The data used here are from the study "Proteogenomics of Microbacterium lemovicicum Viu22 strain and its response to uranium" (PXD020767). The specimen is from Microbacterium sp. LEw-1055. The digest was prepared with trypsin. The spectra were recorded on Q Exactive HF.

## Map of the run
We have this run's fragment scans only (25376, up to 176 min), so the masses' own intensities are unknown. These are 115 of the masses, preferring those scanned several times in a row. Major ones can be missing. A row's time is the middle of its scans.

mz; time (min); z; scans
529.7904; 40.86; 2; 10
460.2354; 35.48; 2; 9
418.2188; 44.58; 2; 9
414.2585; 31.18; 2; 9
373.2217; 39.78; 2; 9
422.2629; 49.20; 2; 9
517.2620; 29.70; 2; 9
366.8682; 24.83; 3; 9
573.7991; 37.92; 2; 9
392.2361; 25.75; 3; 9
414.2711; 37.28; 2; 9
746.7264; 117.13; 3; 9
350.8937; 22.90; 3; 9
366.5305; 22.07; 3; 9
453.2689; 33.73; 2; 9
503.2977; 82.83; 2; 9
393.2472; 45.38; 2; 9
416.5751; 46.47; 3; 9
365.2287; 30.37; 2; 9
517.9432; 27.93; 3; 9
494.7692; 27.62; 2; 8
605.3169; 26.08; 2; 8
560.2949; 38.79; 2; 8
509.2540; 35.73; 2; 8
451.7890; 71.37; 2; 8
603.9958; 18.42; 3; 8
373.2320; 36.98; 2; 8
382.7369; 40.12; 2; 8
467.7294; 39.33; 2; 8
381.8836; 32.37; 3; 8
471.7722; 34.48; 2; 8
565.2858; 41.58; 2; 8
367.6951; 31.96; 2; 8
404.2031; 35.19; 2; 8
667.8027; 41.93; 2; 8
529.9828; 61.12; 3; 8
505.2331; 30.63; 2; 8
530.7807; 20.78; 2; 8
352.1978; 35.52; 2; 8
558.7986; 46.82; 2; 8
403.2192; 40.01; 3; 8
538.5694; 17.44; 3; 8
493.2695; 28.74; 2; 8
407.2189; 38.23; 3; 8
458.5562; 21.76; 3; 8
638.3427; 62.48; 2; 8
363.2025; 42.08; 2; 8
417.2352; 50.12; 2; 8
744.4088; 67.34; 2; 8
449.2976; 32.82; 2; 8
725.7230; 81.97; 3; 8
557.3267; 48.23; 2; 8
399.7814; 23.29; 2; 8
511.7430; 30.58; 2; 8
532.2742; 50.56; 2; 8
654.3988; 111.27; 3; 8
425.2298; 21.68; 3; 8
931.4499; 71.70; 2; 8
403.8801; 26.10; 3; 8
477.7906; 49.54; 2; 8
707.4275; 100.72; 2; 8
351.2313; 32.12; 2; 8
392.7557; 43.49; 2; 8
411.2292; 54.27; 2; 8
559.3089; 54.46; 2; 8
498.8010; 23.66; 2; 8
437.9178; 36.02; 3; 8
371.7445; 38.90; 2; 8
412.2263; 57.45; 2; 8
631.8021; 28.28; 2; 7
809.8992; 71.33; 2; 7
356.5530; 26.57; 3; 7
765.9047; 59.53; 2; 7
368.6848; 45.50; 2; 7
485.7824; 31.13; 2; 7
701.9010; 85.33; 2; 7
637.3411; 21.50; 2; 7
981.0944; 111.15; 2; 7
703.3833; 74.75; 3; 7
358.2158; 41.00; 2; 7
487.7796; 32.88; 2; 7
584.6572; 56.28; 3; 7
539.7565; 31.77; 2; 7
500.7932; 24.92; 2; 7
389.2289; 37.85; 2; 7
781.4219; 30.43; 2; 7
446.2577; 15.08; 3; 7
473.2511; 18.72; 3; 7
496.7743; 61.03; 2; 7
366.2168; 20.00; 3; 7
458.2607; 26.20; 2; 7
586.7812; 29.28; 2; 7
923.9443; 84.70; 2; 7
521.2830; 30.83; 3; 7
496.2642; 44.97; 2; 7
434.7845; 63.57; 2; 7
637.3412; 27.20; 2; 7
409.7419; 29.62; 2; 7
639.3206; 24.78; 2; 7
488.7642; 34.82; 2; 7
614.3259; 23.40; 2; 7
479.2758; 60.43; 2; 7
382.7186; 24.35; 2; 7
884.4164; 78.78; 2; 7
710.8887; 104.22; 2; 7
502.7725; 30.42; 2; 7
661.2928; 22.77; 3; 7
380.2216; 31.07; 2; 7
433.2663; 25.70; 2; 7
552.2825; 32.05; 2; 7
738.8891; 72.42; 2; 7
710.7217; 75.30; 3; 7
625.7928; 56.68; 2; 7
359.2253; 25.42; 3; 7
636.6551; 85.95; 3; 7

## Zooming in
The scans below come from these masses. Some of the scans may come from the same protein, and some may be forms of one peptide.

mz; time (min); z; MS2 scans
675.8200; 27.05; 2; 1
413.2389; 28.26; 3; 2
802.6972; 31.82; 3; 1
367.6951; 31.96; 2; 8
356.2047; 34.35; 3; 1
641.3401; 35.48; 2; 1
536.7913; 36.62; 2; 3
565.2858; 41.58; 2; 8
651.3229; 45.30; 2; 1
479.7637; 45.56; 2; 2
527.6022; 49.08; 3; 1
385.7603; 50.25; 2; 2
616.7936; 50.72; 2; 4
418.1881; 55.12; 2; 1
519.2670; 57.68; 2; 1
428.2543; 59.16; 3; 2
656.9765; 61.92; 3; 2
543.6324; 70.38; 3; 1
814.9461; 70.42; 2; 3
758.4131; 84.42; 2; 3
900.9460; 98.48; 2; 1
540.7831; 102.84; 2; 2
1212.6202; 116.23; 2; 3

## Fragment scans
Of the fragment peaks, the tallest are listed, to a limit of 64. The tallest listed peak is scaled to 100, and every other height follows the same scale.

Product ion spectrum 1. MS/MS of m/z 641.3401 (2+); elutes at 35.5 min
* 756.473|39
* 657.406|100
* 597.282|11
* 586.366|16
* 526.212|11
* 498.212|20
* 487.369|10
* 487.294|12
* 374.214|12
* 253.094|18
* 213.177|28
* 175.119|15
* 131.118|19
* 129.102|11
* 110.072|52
Labelled peaks:
imm(H) 110.07
y_1+ 175.12
internal-DH 253.09
y_4+ 374.21
y_5+ 487.29
a_4+ 498.21
b_4+ 526.21
y_6+ 586.37
y_7+ 657.41
y_8+ 756.47
Candidates, best first: {"LC[+57.0215]DHVAVIAAGR": "99%"}

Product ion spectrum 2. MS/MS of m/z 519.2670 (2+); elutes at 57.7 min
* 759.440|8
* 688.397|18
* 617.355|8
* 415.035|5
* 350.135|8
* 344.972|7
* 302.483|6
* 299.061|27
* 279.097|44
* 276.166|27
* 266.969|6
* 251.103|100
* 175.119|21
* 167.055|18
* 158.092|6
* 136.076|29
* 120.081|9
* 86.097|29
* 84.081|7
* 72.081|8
Labelled peaks:
imm(V) 72.08
imm(L/I) 86.10
imm(Y) 136.08
y_1-NH3+ 158.09
y_1+ 175.12
a_2+ 251.10
y_2+ 276.17
b_2+ 279.10
b_3+ 350.14
y_5+ 617.36
y_6+ 688.40
y_7+ 759.44
Candidates, best first: {"DYAAVLETR": "99%"}

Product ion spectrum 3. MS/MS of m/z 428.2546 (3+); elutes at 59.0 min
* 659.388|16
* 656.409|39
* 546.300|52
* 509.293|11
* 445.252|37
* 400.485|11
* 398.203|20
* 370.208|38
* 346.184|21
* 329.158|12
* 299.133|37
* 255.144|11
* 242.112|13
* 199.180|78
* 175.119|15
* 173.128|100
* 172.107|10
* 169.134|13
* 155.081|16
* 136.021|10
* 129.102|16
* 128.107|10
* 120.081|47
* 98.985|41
Labelled peaks:
y_1+ 175.12
a_2+ 199.18
internal-PGS 242.11
internal-PGSG 299.13
y_3-NH3+ 329.16
y_3+ 346.18
internal-PGSGV 398.20
y_4+ 445.25
y_5+ 546.30
y_6+ 659.39
Candidates, best first: {"LIPGSGVITVNGR": "90%"}

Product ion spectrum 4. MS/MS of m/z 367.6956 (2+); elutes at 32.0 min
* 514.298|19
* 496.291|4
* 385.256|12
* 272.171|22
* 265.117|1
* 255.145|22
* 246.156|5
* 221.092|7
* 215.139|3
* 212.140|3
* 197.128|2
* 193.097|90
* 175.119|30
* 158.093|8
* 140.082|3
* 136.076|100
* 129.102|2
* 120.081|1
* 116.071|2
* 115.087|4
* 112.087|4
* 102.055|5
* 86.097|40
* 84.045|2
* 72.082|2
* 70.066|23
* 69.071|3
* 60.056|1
Labelled peaks: none made
Candidates, best first: unknown

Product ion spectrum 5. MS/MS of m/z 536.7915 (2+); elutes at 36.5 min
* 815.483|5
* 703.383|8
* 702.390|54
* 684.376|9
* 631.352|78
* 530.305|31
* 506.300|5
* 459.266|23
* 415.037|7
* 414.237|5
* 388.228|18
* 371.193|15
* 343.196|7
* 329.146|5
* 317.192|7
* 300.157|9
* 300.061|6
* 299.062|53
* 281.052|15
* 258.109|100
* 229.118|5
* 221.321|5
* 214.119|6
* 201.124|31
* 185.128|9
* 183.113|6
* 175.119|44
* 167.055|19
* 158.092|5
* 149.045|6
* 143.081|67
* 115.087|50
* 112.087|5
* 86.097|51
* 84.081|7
Labelled peaks:
imm(L/I) 86.10
imm(R-NH3) 112.09
a_2+ 115.09
b_2+ 143.08
y_1-NH3+ 158.09
y_1+ 175.12
internal-LA 185.13
internal-DL-CO 201.12
internal-AAA 214.12
internal-DL 229.12
b_3+ 258.11
internal-ADL 300.16
y_3+ 317.19
a_4+ 343.20
b_4+ 371.19
y_4+ 388.23
y_5+ 459.27
y_6+ 530.31
y_7+ 631.35
y_8-H2O+ 684.38
y_8+ 702.39
Candidates, best first: {"AADLATAAAAAR": "99%"}

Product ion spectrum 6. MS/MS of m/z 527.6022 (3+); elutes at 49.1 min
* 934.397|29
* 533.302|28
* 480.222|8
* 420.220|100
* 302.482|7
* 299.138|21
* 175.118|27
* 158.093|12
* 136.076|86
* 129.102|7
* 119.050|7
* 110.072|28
Labelled peaks:
imm(H) 110.07
imm(Y) 136.08
y_1-NH3+ 158.09
y_1+ 175.12
a_2+ 299.14
y_4+ 420.22
y_5+ 533.30
b_8+ 934.40
Candidates, best first: {"YYQHGGIDLIGTSR via the M+1 peak": "90%"}

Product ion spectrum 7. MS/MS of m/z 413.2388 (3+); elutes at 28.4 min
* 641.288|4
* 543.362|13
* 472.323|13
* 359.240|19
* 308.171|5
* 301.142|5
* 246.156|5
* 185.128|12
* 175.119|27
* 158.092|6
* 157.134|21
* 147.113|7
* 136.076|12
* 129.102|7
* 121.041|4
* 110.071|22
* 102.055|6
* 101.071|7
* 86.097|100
Labelled peaks:
imm(L/I) 86.10
imm(Q) 101.07
imm(H) 110.07
internal-AL-CO 157.13
y_1-NH3+ 158.09
y_1+ 175.12
internal-AL 185.13
y_2+ 246.16
b_3+ 308.17
y_3+ 359.24
y_4+ 472.32
y_5+ 543.36
Candidates, best first: {"VAHSTAQALLAR": "99%"}

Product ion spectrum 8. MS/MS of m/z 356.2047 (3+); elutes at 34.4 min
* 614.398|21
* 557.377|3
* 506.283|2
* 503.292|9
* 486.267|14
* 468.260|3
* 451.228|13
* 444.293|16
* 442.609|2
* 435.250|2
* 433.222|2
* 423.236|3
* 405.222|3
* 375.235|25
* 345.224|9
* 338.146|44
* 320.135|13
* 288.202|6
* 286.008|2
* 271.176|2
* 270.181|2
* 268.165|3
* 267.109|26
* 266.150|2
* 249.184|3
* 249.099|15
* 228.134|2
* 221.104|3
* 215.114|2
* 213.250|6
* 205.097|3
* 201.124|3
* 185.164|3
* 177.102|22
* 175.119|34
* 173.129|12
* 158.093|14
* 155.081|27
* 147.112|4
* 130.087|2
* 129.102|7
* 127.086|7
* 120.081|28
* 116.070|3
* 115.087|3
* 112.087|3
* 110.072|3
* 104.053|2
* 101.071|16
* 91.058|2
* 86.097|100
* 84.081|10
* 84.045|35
Labelled peaks:
imm(E-H2O) 84.05
imm(L/I) 86.10
imm(Q) 101.07
imm(H) 110.07
imm(R-NH3) 112.09
y_1-NH3+ 158.09
internal-SL-CO 173.13
y_1+ 175.12
internal-SL 201.12
b_2-H2O+ 249.10
b_2+ 267.11
y_2-NH3+ 271.18
y_2+ 288.20
b_3-H2O+ 320.14
b_3+ 338.15
y_3+ 375.24
a_4+ 423.24
b_4-H2O+ 433.22
b_4+ 451.23
y_4-NH3+ 486.27
y_4+ 503.29
Candidates, best first: {"EHAILQSLR": "99%"}

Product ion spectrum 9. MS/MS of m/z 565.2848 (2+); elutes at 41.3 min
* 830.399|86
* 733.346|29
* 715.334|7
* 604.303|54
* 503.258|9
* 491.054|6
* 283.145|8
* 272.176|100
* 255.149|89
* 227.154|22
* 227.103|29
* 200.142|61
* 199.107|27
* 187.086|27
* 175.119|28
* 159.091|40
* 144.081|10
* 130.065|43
Labelled peaks:
imm(W) 159.09
y_1+ 175.12
internal-PE-CO 199.11
internal-PE 227.10
a_2+ 272.18
y_4+ 503.26
y_5+ 604.30
y_6-H2O+ 715.33
y_6+ 733.35
y_7+ 830.40
Candidates, best first: {"WLPETAQER": "99%"}

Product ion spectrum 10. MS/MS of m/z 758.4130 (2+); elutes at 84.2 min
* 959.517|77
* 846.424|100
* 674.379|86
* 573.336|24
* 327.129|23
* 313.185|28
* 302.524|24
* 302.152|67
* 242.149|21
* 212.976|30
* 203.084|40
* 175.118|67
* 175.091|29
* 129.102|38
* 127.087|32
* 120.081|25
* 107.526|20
Labelled peaks:
a_2+ 175.09
y_1+ 175.12
b_2+ 203.08
internal-VAA 242.15
b_3+ 302.15
y_5+ 573.34
y_6+ 674.38
y_8+ 846.42
y_9+ 959.52
Candidates, best first: {"AMVAALLGDTPSTLR": "99%"}

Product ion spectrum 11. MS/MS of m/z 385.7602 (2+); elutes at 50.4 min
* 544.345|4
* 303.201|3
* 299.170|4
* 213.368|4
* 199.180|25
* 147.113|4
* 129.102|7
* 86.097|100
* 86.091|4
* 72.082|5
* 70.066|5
Labelled peaks:
imm(V) 72.08
imm(L/I) 86.10
y_1-H2O+ 129.10
y_1+ 147.11
a_2+ 199.18
internal-AGLG 299.17
y_3+ 303.20
y_6+ 544.35
Candidates, best first: {"LLAGLGVK": "90%"}

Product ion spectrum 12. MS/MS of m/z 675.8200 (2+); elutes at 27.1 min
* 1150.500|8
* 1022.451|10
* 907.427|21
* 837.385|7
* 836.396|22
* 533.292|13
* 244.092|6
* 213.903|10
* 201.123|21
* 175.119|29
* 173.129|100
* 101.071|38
Labelled peaks:
imm(Q) 101.07
a_2+ 173.13
y_1+ 175.12
b_2+ 201.12
internal-QD 244.09
y_4+ 533.29
y_7+ 836.40
y_8+ 907.43
y_9+ 1022.45
y_10+ 1150.50
Candidates, best first: {"TVQDASTDQMVR": "99%"}
From: Fumarylacetoacetate hydrolase family protein (PWF71_09760, A0AAJ5V8H9, Microbacterium maritypicum)

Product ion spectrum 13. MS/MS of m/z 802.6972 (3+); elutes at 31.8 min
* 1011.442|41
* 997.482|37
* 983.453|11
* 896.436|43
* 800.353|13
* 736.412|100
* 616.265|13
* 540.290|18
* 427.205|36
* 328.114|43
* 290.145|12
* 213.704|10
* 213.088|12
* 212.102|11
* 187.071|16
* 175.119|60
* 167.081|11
Labelled peaks:
y_1+ 175.12
b_2+ 187.07
internal-PN 212.10
internal-PD 213.09
y_2+ 290.15
internal-PDD 328.11
y_3+ 427.21
y_4+ 540.29
b_6+ 616.27
y_6+ 736.41
b_8+ 800.35
y_7+ 896.44
a_10+ 983.45
y_8+ 997.48
b_10+ 1011.44
Candidates, best first: {"ADGESRPSPNPDDATC[+57.0215]PVIHDR": "99%"}

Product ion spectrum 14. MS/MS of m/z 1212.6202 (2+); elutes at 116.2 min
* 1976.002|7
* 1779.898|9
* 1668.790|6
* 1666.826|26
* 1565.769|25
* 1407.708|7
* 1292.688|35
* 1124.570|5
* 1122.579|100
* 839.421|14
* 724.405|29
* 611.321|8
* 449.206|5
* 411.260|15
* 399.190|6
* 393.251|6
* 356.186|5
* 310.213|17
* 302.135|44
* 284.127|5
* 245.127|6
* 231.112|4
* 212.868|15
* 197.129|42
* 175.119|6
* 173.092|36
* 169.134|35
Labelled peaks:
internal-PV-CO 169.13
b_2+ 173.09
y_1+ 175.12
internal-PV 197.13
internal-FP 245.13
b_3-H2O+ 284.13
b_3+ 302.14
internal-PVL 310.21
internal-PSVD 399.19
internal-PVLT 411.26
b_4+ 449.21
y_5+ 611.32
y_6+ 724.41
y_7+ 839.42
y_10+ 1122.58
y_12+ 1292.69
y_13+ 1407.71
y_15+ 1565.77
y_16+ 1666.83
y_17+ 1779.90
y_19+ 1976.00
Candidates, best first: {"TAEFPVLTGTDGIPSVDISTFTR": "99%"}

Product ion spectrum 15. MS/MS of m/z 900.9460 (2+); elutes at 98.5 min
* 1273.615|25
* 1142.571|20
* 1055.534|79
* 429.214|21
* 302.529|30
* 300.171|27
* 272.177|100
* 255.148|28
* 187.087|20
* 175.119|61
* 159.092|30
Labelled peaks:
imm(W) 159.09
y_1+ 175.12
a_2+ 272.18
b_2+ 300.17
b_3+ 429.21
y_9+ 1055.53
y_10+ 1142.57
y_11+ 1273.62
Candidates, best first: {"WIEVMSPEPIDLTDR": "90%"}

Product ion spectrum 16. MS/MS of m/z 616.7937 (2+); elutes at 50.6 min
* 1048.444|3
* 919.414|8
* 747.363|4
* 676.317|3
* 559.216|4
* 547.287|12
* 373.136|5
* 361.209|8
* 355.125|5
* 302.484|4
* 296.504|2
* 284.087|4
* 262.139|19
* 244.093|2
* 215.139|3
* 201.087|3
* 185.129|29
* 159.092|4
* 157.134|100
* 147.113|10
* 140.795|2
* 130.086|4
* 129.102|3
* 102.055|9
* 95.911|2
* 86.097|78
Labelled peaks:
imm(L/I) 86.10
imm(E) 102.06
y_1-H2O+ 129.10
y_1-NH3+ 130.09
y_1+ 147.11
a_2+ 157.13
imm(W) 159.09
b_2+ 185.13
internal-AE 201.09
internal-GDA 244.09
y_2+ 262.14
y_3+ 361.21
internal-EGDA 373.14
y_4+ 547.29
y_6+ 747.36
y_8+ 919.41
y_9+ 1048.44
Candidates, best first: {"ALEGDAEWVDK": "99%"}

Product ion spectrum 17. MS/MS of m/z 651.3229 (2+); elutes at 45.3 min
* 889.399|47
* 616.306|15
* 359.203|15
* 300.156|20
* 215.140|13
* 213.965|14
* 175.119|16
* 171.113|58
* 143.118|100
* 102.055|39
Labelled peaks:
imm(E) 102.06
a_2+ 143.12
b_2+ 171.11
y_1+ 175.12
b_3+ 300.16
y_3+ 359.20
y_6+ 616.31
y_9+ 889.40
Candidates, best first: {"GLEISADAADSPR": "99%"}

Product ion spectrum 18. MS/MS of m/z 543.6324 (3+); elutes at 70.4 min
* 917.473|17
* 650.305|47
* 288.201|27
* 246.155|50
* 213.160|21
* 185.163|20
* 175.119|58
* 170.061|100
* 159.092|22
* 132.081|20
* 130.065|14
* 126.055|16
Labelled peaks:
y_1+ 175.12
a_2+ 185.16
b_2+ 213.16
y_2+ 246.16
y_6+ 650.31
y_9+ 917.47
Candidates, best first: {"VLVVSVDPGISTTDAR": "90%"}

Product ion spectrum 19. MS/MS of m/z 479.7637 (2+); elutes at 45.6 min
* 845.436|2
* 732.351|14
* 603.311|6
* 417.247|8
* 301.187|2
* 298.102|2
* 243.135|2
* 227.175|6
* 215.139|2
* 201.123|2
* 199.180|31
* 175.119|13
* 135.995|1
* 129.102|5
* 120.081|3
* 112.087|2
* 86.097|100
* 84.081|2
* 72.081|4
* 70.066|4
Labelled peaks:
imm(L/I) 86.10
imm(R-NH3) 112.09
y_1+ 175.12
a_2+ 199.18
internal-LE-CO 215.14
b_2+ 227.18
internal-LE 243.14
y_3+ 417.25
y_5+ 603.31
y_6+ 732.35
y_7+ 845.44
Candidates, best first: {"LLEADLER": "90%"}

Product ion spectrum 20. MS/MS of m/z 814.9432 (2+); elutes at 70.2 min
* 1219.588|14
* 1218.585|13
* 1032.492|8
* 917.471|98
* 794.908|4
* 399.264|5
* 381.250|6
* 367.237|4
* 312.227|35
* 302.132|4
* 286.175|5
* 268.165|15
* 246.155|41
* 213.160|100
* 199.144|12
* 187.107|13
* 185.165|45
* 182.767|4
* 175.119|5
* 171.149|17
The same neutral mass as scan 18, at another charge and at about the same time. Shared peaks include scan 18's b_2+, y_1+, y_2+ and y_9+.
Labelled peaks:
internal-VV-CO 171.15
y_1+ 175.12
a_2+ 185.17
internal-VS 187.11
internal-VV 199.14
b_2+ 213.16
y_2+ 246.16
internal-PGI 268.17
internal-VVS 286.18
internal-SVD 302.13
b_3+ 312.23
y_9+ 917.47
y_10+ 1032.49
y_12+ 1218.59
y_12+ 13C 1219.59
Candidates, best first: {"VLVVSVDPGISTTDAR": "90%"}

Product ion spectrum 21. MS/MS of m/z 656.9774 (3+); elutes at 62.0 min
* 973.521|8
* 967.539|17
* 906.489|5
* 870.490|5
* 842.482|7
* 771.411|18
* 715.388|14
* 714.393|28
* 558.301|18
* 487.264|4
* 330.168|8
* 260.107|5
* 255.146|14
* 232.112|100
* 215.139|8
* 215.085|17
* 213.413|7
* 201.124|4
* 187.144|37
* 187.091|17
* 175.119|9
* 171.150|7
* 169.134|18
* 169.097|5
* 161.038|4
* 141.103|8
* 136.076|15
Labelled peaks:
imm(Y) 136.08
internal-AP-CO 141.10
internal-AP 169.10
y_1+ 175.12
internal-TL-CO 187.14
internal-VT 201.12
internal-TL 215.14
a_2+ 232.11
y_2-NH3+ 255.15
b_2+ 260.11
internal-TLD 330.17
y_5+ 487.26
y_6+ 558.30
y_8+ 714.39
y_9+ 842.48
y_10+ 973.52
Candidates, best first: {"C[+57.0215]VTLDYDEMKGVASGAPR": "90%"}

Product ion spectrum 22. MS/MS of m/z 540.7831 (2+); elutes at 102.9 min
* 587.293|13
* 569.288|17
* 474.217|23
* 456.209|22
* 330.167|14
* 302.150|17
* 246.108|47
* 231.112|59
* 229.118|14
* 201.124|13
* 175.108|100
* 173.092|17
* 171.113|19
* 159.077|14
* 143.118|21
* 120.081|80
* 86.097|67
Labelled peaks:
imm(L/I) 86.10
imm(F) 120.08
internal-AV-CO 143.12
internal-GT 159.08
internal-AV 171.11
internal-TA 173.09
y_2+ 175.11
internal-ID-CO 201.12
internal-ID 229.12
b_3+ 246.11
internal-TID 330.17
b_5-H2O+ 456.21
b_5+ 474.22
b_6-H2O+ 569.29
b_6+ 587.29
Candidates, best first: {"SGTIDIFTAVG": "90%"}

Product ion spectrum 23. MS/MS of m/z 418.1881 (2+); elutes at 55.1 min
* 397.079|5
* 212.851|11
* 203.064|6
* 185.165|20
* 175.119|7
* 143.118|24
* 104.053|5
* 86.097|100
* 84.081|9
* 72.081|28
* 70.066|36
Labelled peaks:
y_1+ 175.12
b_2+ 203.06
Candidates, best first: {"SDGQWSR": "35%"}
From: 2-hydroxyhepta-2,4-diene-1,7-dioate isomerase (RSA3_10015, A0A147F775, Microbacterium testaceum), if the peptide is right

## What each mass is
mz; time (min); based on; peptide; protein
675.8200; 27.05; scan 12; TVQDASTDQMVR; Fumarylacetoacetate hydrolase family protein (A0AAJ5V8H9)
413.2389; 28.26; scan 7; VAHSTAQALLAR; -
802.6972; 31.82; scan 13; ADGESRPSPNPDDATC[+57.0215]PVIHDR; -
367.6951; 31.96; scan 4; unknown; -
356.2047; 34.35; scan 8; EHAILQSLR; -
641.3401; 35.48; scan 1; LC[+57.0215]DHVAVIAAGR; -
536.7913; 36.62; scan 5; AADLATAAAAAR; -
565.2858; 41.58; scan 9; WLPETAQER; -
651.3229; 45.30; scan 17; GLEISADAADSPR; -
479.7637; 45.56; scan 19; LLEADLER; -
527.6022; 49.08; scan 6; YYQHGGIDLIGTSR via the M+1 peak; -
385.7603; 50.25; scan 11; LLAGLGVK; -
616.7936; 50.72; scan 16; ALEGDAEWVDK; -
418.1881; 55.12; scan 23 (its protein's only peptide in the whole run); SDGQWSR (only a guess); 2-hydroxyhepta-2,4-diene-1,7-dioate isomerase (A0A147F775), if the peptide is right (rests on one peptide)
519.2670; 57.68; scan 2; DYAAVLETR; -
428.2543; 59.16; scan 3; LIPGSGVITVNGR; -
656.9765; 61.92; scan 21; C[+57.0215]VTLDYDEMKGVASGAPR; -
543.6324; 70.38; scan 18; VLVVSVDPGISTTDAR; -
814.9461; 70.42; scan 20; VLVVSVDPGISTTDAR; -
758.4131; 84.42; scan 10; AMVAALLGDTPSTLR; -
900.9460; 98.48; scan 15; WIEVMSPEPIDLTDR; -
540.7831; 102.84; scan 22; SGTIDIFTAVG; -
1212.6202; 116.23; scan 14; TAEFPVLTGTDGIPSVDISTFTR; -